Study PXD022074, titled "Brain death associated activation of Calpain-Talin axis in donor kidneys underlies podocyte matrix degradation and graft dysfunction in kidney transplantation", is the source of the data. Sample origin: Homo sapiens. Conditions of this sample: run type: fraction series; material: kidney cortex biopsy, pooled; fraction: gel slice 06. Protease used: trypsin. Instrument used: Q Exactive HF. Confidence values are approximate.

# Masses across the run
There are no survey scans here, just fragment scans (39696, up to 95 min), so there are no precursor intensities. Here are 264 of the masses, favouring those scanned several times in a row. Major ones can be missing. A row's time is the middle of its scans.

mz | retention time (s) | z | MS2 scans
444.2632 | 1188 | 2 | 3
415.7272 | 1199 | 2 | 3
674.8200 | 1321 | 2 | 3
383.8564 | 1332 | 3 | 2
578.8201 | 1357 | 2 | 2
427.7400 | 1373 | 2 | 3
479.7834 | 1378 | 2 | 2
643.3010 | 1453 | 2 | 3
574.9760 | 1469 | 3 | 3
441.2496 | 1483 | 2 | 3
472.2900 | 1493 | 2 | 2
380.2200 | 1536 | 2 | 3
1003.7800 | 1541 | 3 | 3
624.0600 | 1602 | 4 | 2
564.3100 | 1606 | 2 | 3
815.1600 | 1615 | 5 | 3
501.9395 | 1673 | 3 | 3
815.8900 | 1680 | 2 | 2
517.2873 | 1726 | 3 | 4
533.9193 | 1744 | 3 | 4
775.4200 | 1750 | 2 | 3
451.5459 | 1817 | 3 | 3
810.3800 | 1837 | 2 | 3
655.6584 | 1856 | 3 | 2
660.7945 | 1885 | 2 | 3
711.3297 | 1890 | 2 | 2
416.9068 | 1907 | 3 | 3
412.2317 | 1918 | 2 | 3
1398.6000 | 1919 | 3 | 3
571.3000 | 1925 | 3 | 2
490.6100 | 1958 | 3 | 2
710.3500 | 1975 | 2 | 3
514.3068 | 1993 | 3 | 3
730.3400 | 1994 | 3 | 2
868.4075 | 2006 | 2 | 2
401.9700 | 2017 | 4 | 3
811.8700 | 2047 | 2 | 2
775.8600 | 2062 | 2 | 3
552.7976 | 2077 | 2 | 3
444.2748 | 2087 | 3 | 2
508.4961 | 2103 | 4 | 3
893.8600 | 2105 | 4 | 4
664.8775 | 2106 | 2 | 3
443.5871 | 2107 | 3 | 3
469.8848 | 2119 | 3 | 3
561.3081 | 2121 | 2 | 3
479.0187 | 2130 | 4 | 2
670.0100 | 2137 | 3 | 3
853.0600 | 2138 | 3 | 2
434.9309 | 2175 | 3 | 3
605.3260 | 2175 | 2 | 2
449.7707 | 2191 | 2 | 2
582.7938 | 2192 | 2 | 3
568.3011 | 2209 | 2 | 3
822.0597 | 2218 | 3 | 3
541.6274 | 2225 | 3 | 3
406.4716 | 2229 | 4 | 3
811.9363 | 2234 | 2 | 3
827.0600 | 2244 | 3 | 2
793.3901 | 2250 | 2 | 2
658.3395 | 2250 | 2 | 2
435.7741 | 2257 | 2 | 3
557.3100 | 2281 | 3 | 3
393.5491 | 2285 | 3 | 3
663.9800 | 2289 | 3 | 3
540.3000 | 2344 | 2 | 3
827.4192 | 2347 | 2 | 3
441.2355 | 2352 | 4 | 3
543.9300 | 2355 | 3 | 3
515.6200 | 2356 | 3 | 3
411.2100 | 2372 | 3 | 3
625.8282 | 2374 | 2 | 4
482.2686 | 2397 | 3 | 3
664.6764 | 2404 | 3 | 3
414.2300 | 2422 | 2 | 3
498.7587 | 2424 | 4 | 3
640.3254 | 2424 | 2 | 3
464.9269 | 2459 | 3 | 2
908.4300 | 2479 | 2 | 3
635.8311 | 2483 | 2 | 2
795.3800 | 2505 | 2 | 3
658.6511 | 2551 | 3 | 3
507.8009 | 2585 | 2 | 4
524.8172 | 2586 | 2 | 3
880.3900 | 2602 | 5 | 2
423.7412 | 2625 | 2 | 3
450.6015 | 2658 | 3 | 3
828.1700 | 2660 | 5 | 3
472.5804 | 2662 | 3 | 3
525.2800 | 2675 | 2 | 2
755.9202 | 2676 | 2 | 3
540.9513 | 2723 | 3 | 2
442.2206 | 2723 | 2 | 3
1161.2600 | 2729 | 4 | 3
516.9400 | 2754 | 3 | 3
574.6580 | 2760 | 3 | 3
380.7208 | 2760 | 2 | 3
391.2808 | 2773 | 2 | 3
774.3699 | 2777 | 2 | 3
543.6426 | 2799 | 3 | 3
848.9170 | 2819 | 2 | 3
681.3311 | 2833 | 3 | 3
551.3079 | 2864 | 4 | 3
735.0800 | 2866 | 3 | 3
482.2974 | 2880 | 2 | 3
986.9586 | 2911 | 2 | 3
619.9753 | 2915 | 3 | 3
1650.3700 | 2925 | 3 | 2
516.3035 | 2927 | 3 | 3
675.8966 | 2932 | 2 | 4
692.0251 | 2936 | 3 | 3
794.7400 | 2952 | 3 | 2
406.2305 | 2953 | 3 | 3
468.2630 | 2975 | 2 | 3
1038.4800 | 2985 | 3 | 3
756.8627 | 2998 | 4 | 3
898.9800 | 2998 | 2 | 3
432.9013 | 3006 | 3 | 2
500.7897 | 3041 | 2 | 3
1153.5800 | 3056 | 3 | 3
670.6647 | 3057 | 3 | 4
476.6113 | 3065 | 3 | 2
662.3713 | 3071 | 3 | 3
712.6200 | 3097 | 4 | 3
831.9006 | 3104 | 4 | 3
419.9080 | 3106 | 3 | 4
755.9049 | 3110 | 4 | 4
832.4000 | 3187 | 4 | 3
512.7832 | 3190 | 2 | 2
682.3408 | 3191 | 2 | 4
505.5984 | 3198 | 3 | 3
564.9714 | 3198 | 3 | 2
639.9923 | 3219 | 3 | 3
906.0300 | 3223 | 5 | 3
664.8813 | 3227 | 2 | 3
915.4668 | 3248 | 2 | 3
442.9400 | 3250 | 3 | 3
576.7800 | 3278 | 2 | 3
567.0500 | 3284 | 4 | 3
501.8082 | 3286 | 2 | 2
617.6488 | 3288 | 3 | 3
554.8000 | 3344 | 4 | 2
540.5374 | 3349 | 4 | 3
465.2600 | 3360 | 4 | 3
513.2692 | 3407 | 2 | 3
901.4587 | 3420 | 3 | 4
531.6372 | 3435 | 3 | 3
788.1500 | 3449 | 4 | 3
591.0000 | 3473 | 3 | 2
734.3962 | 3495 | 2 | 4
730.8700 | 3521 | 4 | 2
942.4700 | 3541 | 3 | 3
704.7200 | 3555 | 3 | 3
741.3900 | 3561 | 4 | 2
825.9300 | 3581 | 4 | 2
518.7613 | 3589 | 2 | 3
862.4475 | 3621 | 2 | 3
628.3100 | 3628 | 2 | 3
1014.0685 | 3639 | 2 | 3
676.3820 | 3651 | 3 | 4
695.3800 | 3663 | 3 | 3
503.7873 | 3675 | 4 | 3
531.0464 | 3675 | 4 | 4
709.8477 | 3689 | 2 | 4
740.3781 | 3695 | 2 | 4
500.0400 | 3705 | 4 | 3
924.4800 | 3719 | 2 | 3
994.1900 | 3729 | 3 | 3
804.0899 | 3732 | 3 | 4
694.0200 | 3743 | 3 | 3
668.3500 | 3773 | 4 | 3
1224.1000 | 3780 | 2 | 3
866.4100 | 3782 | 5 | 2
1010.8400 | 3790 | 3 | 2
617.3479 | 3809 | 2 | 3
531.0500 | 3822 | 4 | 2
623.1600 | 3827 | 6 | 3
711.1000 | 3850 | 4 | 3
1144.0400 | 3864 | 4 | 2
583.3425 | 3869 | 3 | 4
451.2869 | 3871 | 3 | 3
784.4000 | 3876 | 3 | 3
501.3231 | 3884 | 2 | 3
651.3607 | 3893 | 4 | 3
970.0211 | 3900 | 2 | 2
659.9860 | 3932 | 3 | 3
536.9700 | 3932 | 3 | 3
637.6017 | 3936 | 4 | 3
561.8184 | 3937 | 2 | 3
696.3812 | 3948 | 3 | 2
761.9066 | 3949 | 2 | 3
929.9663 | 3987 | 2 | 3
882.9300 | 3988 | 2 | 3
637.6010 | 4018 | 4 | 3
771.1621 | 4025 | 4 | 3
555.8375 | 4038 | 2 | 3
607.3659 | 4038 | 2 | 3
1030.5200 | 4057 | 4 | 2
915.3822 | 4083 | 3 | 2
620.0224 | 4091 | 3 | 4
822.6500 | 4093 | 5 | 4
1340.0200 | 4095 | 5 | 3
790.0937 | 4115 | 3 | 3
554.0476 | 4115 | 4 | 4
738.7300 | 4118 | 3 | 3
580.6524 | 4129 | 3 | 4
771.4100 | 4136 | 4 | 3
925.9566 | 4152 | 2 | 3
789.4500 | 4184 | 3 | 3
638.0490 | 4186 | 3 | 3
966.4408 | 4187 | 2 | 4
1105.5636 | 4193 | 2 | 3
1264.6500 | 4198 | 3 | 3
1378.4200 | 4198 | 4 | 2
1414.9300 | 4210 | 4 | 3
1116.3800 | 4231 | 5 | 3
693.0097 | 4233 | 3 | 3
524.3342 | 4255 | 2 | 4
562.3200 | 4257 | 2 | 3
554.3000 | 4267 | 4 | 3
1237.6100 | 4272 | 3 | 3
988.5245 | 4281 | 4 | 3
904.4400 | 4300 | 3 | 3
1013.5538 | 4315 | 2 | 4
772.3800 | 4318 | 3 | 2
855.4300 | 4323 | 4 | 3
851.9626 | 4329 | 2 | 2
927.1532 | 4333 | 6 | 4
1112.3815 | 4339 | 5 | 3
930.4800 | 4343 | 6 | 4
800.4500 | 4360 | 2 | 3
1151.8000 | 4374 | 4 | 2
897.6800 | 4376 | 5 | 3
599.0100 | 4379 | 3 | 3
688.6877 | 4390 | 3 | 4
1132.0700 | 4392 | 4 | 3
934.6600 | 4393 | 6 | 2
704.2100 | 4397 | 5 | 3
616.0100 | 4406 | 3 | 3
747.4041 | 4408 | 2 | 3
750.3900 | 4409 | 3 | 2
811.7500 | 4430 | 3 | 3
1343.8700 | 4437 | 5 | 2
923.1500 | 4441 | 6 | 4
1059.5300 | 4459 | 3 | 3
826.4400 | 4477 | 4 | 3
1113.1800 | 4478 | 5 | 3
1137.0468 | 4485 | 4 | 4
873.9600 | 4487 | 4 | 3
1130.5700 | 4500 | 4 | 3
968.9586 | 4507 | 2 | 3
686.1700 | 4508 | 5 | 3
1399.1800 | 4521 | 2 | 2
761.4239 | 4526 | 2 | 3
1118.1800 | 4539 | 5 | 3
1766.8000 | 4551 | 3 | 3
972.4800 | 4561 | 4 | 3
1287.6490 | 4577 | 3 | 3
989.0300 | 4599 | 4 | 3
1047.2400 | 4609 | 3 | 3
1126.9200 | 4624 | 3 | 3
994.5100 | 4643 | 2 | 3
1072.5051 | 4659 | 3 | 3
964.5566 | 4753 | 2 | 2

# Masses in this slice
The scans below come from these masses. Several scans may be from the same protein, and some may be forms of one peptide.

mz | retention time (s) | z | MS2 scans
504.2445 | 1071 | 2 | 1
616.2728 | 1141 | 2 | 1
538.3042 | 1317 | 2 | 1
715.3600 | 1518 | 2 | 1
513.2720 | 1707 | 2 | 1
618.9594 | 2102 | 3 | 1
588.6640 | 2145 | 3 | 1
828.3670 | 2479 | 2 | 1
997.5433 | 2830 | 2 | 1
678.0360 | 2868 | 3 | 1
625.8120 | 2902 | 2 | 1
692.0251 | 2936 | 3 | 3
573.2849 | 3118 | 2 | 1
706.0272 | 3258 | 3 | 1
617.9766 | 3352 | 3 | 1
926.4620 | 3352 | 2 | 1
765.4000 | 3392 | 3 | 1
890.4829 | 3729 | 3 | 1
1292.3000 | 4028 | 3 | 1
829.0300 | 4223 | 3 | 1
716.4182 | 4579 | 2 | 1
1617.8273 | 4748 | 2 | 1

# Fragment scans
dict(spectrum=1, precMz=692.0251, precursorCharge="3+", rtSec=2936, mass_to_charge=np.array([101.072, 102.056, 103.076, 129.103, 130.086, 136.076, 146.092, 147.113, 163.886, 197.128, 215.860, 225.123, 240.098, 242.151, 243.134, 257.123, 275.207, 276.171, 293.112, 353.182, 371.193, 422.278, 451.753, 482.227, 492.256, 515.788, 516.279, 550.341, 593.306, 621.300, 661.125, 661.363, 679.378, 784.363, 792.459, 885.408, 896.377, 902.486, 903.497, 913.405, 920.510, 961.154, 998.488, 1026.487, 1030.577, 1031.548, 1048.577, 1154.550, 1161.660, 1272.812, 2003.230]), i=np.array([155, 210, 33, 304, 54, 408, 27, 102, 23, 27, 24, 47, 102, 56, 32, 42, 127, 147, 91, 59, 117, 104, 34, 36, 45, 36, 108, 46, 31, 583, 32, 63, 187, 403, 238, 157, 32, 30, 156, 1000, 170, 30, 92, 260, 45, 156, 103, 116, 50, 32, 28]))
Best match: RFSTEYELQQLEQFKK
Conf.: very high, 99%
Other possibilities: n/a
Marked peaks:
101.072  Imm-Q
102.056  Imm-E
129.103  y1-H2O
130.086  y1-NH3
136.076  Imm-Y
147.113  y1
225.123  int(EL-H2O)
242.151  int(LQ)
243.134  int(EL)
257.123  int(QQ)
275.207  y2
276.171  int(FK)
293.112  int(EY)
353.182  int(ELQ-H2O)
371.193  int(ELQ)
422.278  y3
451.753  y7-H2O^2
492.256  b4
515.788  y8-H2O^2
516.279  y8-NH3^2
550.341  y4
593.306  a5
621.300  b5
661.363  y5-H2O
679.378  y5
784.363  b6
792.459  y6
885.408  a7
896.377  b7-NH3
903.497  y7-NH3
913.405  b7
920.510  y7
998.488  a8
1026.487  b8
1030.577  y8-H2O
1031.548  y8-NH3
1048.577  y8
1154.550  b9
1161.660  y9

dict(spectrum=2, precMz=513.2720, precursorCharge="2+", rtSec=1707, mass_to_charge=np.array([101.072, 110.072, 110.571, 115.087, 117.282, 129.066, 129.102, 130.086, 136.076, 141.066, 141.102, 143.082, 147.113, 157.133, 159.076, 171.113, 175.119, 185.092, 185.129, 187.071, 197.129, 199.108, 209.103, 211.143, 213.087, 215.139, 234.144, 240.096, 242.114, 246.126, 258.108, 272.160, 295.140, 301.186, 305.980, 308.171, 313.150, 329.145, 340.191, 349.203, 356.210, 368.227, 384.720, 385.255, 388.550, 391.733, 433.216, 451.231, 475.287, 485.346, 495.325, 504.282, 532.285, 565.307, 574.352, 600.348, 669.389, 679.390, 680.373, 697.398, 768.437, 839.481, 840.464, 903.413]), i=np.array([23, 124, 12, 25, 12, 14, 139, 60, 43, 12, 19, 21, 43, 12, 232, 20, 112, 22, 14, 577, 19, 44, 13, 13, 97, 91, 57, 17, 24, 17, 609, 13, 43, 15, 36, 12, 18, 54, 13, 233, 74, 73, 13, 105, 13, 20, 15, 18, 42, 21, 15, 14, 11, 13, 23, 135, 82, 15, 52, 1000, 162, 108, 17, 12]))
Best match: DAAAPSQPLR
Conf.: very high, 99%
Other possibilities: n/a
Marked peaks:
101.072  Imm-Q
115.087  int(AA-CO)
143.082  int(AA)
159.076  a2
175.119  y1
185.092  int(PS)
187.071  b2
211.143  int(PL)
240.096  b3-H2O
258.108  b3
295.140  int(PSQ-H2O)
313.150  int(PSQ)
329.145  b4
349.203  y6^2
368.227  y3-NH3
384.720  y7^2
385.255  y3
600.348  y5
679.390  y6-H2O
680.373  y6-NH3
697.398  y6
768.437  y7

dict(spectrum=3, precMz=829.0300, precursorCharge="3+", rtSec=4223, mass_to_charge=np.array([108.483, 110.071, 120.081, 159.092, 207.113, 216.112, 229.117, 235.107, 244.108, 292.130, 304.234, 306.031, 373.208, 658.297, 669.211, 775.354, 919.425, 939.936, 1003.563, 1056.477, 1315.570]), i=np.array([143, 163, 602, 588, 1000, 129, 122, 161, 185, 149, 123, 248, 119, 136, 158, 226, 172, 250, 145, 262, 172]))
Best match: SFGWETLDSFMQHDVQELC[Carbamidomethyl]R
Conf.: high, 90%
Other possibilities: n/a
Marked peaks:
110.071  Imm-H
120.081  Imm-F
159.092  Imm-W
207.113  a2
216.112  int(GW-CO)
229.117  int(LD)
235.107  b2
244.108  int(GW)
292.130  b3
658.297  y10^2
775.354  y12^2
919.425  y7
939.936  y15^2
1056.477  y8
1315.570  y10

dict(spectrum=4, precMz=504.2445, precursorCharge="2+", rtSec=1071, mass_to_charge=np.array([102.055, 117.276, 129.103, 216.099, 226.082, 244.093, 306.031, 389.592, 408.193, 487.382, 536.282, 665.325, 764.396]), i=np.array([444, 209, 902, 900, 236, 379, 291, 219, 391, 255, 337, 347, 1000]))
Best match: NEVEKC[Carbamidomethyl]TK
Conf.: very high, 99%
Other possibilities: n/a
Marked peaks:
102.055  Imm-E
129.103  y1-H2O
216.099  a2
226.082  b2-H2O
244.093  b2
408.193  y3
536.282  y4
665.325  y5
764.396  y6

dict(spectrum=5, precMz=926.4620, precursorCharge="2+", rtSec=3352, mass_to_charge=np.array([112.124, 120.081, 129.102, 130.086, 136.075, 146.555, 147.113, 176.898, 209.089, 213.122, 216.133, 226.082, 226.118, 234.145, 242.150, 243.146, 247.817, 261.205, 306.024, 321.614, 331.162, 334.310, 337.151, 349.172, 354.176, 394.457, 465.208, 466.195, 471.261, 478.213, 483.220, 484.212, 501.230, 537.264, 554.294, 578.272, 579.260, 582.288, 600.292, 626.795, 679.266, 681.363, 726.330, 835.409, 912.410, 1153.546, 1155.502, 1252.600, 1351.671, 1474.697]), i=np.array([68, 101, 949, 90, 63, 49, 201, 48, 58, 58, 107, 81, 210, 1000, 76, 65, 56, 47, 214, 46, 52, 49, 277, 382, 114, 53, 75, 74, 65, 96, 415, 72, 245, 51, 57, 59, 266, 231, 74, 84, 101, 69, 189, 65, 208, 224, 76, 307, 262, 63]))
Best match: ENKEVVLQWFTEN[Deamidated]SK
Conf.: very high, 99%
Other possibilities: n/a
Marked peaks:
120.081  Imm-F
129.102  y1-H2O
130.086  y1-NH3
147.113  y1
216.133  y2-H2O
226.082  b2-H2O
234.145  y2
242.150  int(LQ)
243.146  int(NK)
331.162  y3-H2O
349.172  y3
354.176  b3-H2O
478.213  y4
483.220  b4-H2O
501.230  b4
579.260  y5
582.288  b5-H2O
600.292  b5
681.363  b6-H2O
726.330  y6
912.410  y7
1153.546  y9

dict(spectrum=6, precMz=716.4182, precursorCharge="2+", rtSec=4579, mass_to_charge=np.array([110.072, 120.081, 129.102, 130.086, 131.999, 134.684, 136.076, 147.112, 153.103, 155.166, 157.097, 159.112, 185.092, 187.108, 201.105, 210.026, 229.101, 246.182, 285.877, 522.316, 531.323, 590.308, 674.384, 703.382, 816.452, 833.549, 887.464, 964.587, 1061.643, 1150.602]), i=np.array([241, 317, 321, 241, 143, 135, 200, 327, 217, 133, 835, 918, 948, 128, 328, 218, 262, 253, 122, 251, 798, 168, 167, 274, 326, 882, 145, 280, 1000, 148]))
Best match: SVPSPMTFLLLVK
Conf.: very high, 99%
Other possibilities: n/a
Marked peaks:
120.081  Imm-F
129.102  y1-H2O
130.086  y1-NH3
147.112  y1
157.097  int(PS-CO)
159.112  a2
185.092  int(PS)
187.108  b2
201.105  int(PM-CO)
229.101  int(PM)
246.182  y2
522.316  y9-H2O^2
531.323  y9^2
703.382  int(PMTFLL)
833.549  y7
964.587  y8
1061.643  y9

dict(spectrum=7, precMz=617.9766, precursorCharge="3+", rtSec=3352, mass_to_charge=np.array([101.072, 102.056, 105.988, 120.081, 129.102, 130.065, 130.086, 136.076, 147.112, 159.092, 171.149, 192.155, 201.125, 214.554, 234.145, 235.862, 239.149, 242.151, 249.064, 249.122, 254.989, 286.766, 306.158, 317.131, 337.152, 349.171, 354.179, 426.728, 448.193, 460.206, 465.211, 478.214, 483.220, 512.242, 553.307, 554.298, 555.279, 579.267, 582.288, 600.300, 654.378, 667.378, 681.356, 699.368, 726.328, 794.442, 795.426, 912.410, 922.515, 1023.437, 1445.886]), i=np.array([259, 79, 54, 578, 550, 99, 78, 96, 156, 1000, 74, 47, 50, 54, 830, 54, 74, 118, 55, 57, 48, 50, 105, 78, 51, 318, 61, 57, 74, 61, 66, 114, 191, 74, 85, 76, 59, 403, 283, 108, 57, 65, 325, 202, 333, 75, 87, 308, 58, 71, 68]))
Same neutral mass as scan 5, in a different charge state and at about the same time. The peaks in common include that scan's b5, y1, y2, y3, y4, y5, y6 and y7.
Best match: ENKEVVLQWFTEN[Deamidated]SK
Conf.: very high, 99%
Other possibilities: n/a
Marked peaks:
101.072  Imm-Q
102.056  a1
120.081  Imm-F
129.102  y1-H2O
130.086  y1-NH3
147.112  y1
159.092  Imm-W
234.145  y2
242.151  int(LQ)
249.122  int(FT)
349.171  y3
354.179  b3-H2O
448.193  y7-NH3^2
460.206  y4-H2O
478.214  y4
483.220  b4-H2O
555.279  b9-NH3^2
579.267  y5
582.288  b5-H2O
600.300  b5
681.356  b6-H2O
699.368  b6
726.328  y6
794.442  b7-H2O
795.426  b7-NH3
912.410  y7
1023.437  y8-NH3

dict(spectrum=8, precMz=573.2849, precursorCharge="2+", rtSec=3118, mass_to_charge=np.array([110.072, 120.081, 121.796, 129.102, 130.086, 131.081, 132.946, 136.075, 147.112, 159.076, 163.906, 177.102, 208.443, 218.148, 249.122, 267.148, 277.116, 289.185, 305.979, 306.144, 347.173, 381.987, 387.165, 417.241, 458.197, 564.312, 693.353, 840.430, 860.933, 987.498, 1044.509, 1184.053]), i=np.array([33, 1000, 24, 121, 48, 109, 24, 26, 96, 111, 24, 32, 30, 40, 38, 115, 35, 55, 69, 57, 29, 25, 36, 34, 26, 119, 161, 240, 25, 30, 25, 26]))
Best match: TGFFEFQAAK
Conf.: very high, 99%
Other possibilities: n/a
Marked peaks:
120.081  Imm-F
129.102  y1-H2O
130.086  y1-NH3
131.081  a2
147.112  y1
159.076  b2
218.148  y2
249.122  int(FE-CO)
277.116  int(FE)
289.185  y3
306.144  b3
347.173  int(FQA)
417.241  y4
564.312  y5
693.353  y6
840.430  y7
987.498  y8
1044.509  y9

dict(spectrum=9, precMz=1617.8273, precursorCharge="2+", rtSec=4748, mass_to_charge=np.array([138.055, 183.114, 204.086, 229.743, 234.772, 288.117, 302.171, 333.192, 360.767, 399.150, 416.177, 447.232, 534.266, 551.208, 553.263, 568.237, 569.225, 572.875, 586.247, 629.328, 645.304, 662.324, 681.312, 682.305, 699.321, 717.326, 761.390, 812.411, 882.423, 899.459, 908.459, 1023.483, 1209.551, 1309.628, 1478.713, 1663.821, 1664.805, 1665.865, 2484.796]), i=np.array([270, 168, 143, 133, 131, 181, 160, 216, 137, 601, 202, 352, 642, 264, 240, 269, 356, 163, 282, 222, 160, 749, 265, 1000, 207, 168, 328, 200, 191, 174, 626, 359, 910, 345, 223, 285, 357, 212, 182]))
Best match: QDATSTIISITNNVIGQGLVWDFVQSNWK
Conf.: high, 90%
Other possibilities: n/a
Marked peaks:
288.117  int(DAT)
302.171  int(STI)
333.192  y2
399.150  b4-NH3
416.177  b4
447.232  y3
534.266  y4
586.247  b6-H2O
645.304  y5-NH3
662.324  y5
699.321  b7-H2O
761.390  y6
812.411  b8-H2O
908.459  y7
1023.483  y8
1209.551  y9
1478.713  y12
1663.821  y14

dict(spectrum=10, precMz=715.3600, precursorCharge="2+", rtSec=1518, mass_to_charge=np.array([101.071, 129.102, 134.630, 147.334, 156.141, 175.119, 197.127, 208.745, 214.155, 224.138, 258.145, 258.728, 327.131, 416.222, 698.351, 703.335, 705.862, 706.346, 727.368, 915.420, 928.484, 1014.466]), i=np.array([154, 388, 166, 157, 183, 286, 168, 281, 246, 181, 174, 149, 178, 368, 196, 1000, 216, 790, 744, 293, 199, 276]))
Best match: ASSRLPDTGEGPSR
Conf.: high, 90%
Other possibilities: n/a
Marked peaks:
175.119  y1
416.222  y4
703.335  y7
706.346  p-H2O^2
727.368  b7
915.420  y9
1014.466  b10

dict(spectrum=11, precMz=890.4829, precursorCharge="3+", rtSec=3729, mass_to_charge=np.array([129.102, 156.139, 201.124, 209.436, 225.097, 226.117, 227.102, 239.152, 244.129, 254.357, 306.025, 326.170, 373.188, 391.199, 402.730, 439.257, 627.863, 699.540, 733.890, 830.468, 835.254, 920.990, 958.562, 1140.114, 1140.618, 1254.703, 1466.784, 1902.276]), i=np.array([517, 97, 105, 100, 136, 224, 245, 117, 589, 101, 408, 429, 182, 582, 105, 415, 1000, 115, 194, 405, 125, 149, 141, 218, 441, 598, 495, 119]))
Best match: DKFPEVIINFPDPAQKSDIVQLR
Conf.: high, 90%
Other possibilities: n/a
Marked peaks:
226.117  b2-H2O
227.102  b2-NH3
244.129  b2
326.170  int(PEV)
373.188  b3-H2O
391.199  b3
627.863  y11^2
733.890  y13^2
830.468  y7
920.990  y16^2
958.562  y8
1140.114  y20^2
1140.618  y10-NH3
1254.703  y11
1466.784  y13

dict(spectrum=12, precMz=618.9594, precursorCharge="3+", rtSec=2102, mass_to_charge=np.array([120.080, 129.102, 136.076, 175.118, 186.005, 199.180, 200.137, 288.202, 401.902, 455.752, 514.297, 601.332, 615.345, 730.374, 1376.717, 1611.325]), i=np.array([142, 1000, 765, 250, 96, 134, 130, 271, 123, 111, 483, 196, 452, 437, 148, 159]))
Best match: AKSFEGNNNYDTPELR
Conf.: high, 90%
Other possibilities: n/a
Marked peaks:
120.080  Imm-F
136.076  Imm-Y
175.118  y1
200.137  b2
288.202  y2
514.297  y4
615.345  y5
730.374  y6

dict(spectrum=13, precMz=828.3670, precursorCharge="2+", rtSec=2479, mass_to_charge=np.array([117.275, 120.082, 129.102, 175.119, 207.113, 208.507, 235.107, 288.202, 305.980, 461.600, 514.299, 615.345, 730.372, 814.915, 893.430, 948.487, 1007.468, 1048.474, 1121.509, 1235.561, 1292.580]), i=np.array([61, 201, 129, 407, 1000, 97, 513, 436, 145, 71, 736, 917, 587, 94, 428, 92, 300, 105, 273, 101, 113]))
Compared with scan 12, this peptide measures about 199.14 Da lighter. Recurring here: that scan's y1, y2, y4, y5 and y6.
Best match: SFEGNNNYDTPELR
Conf.: very high, 99%
Other possibilities: n/a
Marked peaks:
120.082  Imm-F
175.119  y1
207.113  a2
235.107  b2
288.202  y2
514.299  y4
615.345  y5
730.372  y6
893.430  y7
1007.468  y8
1121.509  y9
1235.561  y10
1292.580  y11

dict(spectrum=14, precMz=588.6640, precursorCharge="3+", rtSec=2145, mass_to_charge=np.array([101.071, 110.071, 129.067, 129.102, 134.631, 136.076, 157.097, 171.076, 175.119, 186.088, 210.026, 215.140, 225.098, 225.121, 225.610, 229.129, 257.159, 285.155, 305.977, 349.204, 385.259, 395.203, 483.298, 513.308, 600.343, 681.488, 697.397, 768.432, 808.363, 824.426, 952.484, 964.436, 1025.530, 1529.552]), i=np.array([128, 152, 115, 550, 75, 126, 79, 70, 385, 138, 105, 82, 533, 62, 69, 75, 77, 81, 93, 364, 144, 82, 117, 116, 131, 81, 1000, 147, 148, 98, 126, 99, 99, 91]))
Against scan 2, the neutral mass is about 738.44 Da heavier. Recurring here: that scan's y1, y3, y5, y6, y6^2 and y7.
Best match: GAGAGVVVKDAAAPSQPLR
Conf.: very high, 99%
Other possibilities: n/a
Marked peaks:
101.071  a2
129.067  b2
129.102  int(GV-CO)
157.097  int(GV)
175.119  y1
186.088  b3
257.159  y4^2
285.155  int(GAGV)
349.204  y6^2
385.259  y3
395.203  b6-H2O
513.308  y4
600.343  y5
697.397  y6
768.432  y7
1025.530  y10

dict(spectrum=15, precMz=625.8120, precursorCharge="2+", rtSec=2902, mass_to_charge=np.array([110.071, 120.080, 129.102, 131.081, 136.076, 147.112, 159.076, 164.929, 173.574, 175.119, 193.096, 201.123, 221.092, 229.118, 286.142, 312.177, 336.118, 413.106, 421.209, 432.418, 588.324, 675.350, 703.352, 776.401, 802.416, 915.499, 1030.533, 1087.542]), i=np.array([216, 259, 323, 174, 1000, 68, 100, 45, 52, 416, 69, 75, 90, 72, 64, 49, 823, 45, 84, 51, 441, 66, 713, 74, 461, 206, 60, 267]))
Best match: YGDLVDYLHR
Conf.: very high, 99%
Other possibilities: n/a
Marked peaks:
110.071  Imm-H
136.076  Imm-Y
175.119  y1
193.096  a2
201.123  int(DL-CO)
221.092  b2
229.118  int(DL)
312.177  y2
336.118  b3
588.324  y4
703.352  y5
802.416  y6
915.499  y7
1030.533  y8
1087.542  y9

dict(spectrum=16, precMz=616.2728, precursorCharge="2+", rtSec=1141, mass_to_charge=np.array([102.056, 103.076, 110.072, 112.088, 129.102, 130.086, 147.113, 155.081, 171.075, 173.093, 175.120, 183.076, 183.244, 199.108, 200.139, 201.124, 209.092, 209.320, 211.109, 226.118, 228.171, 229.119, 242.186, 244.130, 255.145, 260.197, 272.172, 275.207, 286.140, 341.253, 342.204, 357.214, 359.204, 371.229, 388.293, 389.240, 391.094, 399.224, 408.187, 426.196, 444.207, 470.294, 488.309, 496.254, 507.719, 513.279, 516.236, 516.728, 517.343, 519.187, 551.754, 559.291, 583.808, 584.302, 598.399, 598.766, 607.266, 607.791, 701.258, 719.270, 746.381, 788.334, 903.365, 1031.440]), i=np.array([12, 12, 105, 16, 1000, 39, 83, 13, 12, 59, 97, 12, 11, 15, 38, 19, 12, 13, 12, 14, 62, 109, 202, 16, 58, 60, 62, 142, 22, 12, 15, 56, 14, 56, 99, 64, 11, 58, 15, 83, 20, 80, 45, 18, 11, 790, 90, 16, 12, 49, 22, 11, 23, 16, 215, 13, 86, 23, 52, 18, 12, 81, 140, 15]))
Best match: EAKDC[Carbamidomethyl]DPGSPR
Conf.: very high, 99%
Other possibilities: n/a
Marked peaks:
102.056  a1
112.088  Imm-R-NH3
173.093  a2
175.120  y1
183.076  b2-H2O
255.145  y2-NH3
272.172  y2
359.204  y3
391.094  int(DC[Carbamidomethyl]D)
426.196  b4-H2O
444.207  b4
496.254  y5-NH3
507.719  y9-NH3^2
513.279  y5
516.236  y9^2
519.187  int(KDC[Carbamidomethyl]D)
551.754  y10^2
607.266  p-H2O^2
701.258  b6-H2O
719.270  b6
788.334  y7
903.365  y8
1031.440  y9

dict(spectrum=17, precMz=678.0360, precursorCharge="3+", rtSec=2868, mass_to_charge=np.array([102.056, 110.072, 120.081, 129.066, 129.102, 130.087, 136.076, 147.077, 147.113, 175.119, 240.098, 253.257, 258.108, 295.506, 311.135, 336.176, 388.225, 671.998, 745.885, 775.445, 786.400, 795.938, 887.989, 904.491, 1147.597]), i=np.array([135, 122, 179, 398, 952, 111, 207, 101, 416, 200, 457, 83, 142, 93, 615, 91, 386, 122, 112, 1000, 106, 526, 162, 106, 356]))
Best match: EQAIAMLKDKEPGSFIVR
Conf.: high, 90%
Other possibilities: n/a
Marked peaks:
102.056  a1
120.081  Imm-F
175.119  y1
240.098  b2-H2O
258.108  b2
311.135  b3-H2O
388.225  y7^2
775.445  y7
795.938  y14^2
887.989  y16^2
904.491  y8
1147.597  y10

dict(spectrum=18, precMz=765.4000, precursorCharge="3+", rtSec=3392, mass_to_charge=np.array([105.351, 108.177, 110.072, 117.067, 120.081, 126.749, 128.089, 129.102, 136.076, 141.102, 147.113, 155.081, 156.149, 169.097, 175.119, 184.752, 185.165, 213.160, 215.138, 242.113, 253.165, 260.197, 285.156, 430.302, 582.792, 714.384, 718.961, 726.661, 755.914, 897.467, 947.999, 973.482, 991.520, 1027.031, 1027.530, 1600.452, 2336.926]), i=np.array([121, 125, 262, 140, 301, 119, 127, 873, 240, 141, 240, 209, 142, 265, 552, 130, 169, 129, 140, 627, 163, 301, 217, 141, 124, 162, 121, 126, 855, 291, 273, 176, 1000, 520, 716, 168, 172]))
Best match: SGPASTFNDRVFASELNAGIIK
Conf.: high, 90%
Other possibilities: n/a
Marked peaks:
117.067  a2
120.081  Imm-F
129.102  y1-H2O
147.113  y1
242.113  b3
260.197  y2
430.302  y4
897.467  y16^2
947.999  y17^2
991.520  y18^2
1027.031  y19^2
1027.530  y19^2 iso1

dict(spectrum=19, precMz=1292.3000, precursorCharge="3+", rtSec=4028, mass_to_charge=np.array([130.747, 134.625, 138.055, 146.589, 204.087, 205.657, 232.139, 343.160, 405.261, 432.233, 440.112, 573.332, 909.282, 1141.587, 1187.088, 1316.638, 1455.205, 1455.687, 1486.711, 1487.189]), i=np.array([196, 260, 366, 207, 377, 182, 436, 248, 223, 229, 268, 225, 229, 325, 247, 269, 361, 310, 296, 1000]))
Best match: AGVDYAPNLPPFPSPADVKETMTP[Oxidation]GYPQDLDIIDGR as its M+2 isotope
Conf.: very low, 30%
Other possibilities: AGVDYAPNLPPFPSPADVKETM[Oxidation]TPGYPQDLDIIDGR as its M+2 isotope, very low, 20%
Marked peaks under the best match:
232.139  y2
343.160  b4
573.332  y5
1141.587  y10
1486.711  y27^2

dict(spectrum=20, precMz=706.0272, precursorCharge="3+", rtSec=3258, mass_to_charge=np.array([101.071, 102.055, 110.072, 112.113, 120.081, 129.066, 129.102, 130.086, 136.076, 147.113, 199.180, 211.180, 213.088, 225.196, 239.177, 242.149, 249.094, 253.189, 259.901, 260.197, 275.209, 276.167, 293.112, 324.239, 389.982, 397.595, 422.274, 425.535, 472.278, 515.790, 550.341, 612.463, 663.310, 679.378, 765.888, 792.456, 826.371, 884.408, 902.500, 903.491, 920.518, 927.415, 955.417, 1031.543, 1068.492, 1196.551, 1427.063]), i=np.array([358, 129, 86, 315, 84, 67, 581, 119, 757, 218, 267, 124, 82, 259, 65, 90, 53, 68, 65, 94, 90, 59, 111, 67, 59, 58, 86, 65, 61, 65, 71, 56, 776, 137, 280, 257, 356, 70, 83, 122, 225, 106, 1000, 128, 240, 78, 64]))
Compared with scan 1, this peptide measures about 42.01 Da heavier. The peaks in common include scan 1's y1, y2, y3, y4, y5, y6 and y7. Moved by the same mass: that scan's b5 to 663.310, b6 to 826.371, b7 to 955.417, b8 to 1068.492, b9 to 1196.551.
Best match: [Acetyl]-RFSTEYELQQLEQFKK
Conf.: moderate, 80%
Other possibilities: n/a
Marked peaks:
101.071  Imm-Q
102.055  Imm-E
120.081  Imm-F
129.102  y1-H2O
130.086  y1-NH3
136.076  Imm-Y
147.113  y1
242.149  int(LQ)
275.209  y2
293.112  int(EY)
422.274  y3
515.790  y8-H2O^2
550.341  y4
663.310  b5
679.378  y5
792.456  y6
826.371  b6
902.500  y7-H2O
903.491  y7-NH3
920.518  y7
927.415  a7
955.417  b7
1031.543  y8-NH3
1068.492  b8
1196.551  b9

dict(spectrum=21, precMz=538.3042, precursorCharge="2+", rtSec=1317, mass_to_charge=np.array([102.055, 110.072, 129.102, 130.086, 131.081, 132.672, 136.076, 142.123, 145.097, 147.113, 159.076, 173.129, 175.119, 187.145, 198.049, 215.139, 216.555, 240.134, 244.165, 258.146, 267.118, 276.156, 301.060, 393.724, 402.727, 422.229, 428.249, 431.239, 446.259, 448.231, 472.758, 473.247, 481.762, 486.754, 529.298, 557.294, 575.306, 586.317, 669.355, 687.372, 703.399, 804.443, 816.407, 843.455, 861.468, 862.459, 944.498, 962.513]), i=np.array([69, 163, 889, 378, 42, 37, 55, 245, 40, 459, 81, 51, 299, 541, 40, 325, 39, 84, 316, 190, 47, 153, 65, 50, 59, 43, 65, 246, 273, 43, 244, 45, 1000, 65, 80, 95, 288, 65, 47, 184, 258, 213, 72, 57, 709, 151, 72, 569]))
Best match: ITGTKEGIEK
Conf.: very high, 99%
Other possibilities: n/a
Marked peaks:
102.055  Imm-E
129.102  y1-H2O
130.086  y1-NH3
131.081  int(TG-CO)
147.113  y1
159.076  int(TG)
187.145  a2
215.139  b2
244.165  a3
258.146  y2-H2O
276.156  y2
393.724  y7-H2O^2
402.727  y7^2
422.229  y8-H2O^2
428.249  y4-H2O
431.239  y8^2
446.259  y4
472.758  y9-H2O^2
473.247  y9-NH3^2
481.762  y9^2
529.298  p-H2O^2
557.294  y5-H2O
575.306  y5
669.355  b7-H2O
687.372  b7
703.399  y6
804.443  y7
843.455  y8-H2O
861.468  y8
944.498  y9-H2O
962.513  y9

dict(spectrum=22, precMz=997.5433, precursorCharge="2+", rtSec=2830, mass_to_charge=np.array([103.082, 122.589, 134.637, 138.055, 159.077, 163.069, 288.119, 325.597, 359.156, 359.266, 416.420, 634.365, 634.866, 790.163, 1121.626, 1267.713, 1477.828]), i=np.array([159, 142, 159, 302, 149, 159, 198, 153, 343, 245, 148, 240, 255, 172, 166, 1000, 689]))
Best match: ASEAASPLPDSPGDKLVIVK
Conf.: high, 90%
Other possibilities: n/a
Marked peaks:
159.077  b2
288.119  b3
359.156  b4
359.266  y3
634.365  y12^2
634.866  y12^2 iso1
1267.713  y12

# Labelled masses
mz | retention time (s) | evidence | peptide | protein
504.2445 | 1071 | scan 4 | NEVEKC[Carbamidomethyl]TK | HDLBP
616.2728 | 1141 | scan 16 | EAKDC[Carbamidomethyl]DPGSPR | HDLBP
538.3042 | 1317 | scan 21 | ITGTKEGIEK | HDLBP
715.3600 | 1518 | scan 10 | ASSRLPDTGEGPSR | TNS3
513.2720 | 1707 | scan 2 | DAAAPSQPLR | CDHR5
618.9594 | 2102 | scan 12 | AKSFEGNNNYDTPELR | NRP1
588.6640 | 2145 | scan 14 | GAGAGVVVKDAAAPSQPLR | CDHR5
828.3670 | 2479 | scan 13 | SFEGNNNYDTPELR | NRP1
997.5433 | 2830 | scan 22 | ASEAASPLPDSPGDKLVIVK | TNS3
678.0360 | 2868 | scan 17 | EQAIAMLKDKEPGSFIVR | TNS3
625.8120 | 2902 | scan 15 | YGDLVDYLHR | PDGFRB
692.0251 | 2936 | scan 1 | RFSTEYELQQLEQFKK | ANPEP
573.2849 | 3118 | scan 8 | TGFFEFQAAK | LARS1
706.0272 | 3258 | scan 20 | [Acetyl]-RFSTEYELQQLEQFKK (uncertain) | ANPEP, if the peptide is right
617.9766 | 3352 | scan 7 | ENKEVVLQWFTEN[Deamidated]SK | ANPEP
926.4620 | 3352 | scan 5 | ENKEVVLQWFTEN[Deamidated]SK | ANPEP
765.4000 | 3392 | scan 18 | SGPASTFNDRVFASELNAGIIK | LARS1
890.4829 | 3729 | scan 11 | DKFPEVIINFPDPAQKSDIVQLR | HDLBP
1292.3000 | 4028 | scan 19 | AGVDYAPNLPPFPSPADVKETMTP[Oxidation]GYPQDLDIIDGR as its M+2 isotope (only a guess) | TNS3, if the peptide is right
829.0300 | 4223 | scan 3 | SFGWETLDSFMQHDVQELC[Carbamidomethyl]R | USP7
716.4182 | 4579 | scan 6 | SVPSPMTFLLLVK | CDHR5
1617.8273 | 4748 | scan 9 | QDATSTIISITNNVIGQGLVWDFVQSNWK | ANPEP

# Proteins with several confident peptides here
- Scans 1, 5, 7 and 9: 3 peptides of Aminopeptidase N (ANPEP, P15144). These scans cover residues 857-885, 908-923 and 953-967 of its 967 residues. Scan 20 may belong here too.
- Scans 2, 6 and 14: 3 peptides of Cadherin-related family member 5 (CDHR5, Q9HBB8). These scans cover residues 314-326 and 366-384 of its 845 residues.
- Scans 4, 11, 16 and 21: 4 peptides of Vigilin (HDLBP, Q00341). These scans cover residues 198-207, 535-557, 561-568 and 936-946 of its 1268 residues.
- Scans 8 and 18: 2 peptides of Leucine--tRNA ligase, cytoplasmic (LARS1, Q9P2J5). These scans cover residues 786-807 and 823-832 of its 1176 residues.
- Scans 10, 17 and 22: 3 peptides of Tensin-3 (TNS3, Q68CZ2). These scans cover residues 742-755, 1144-1163 and 1180-1197 of its 1445 residues. Scan 19 may belong here too.
- Scans 12 and 13: 2 peptides of Neuropilin-1 (NRP1, O14786). These scans cover residues 537-552 of its 923 residues.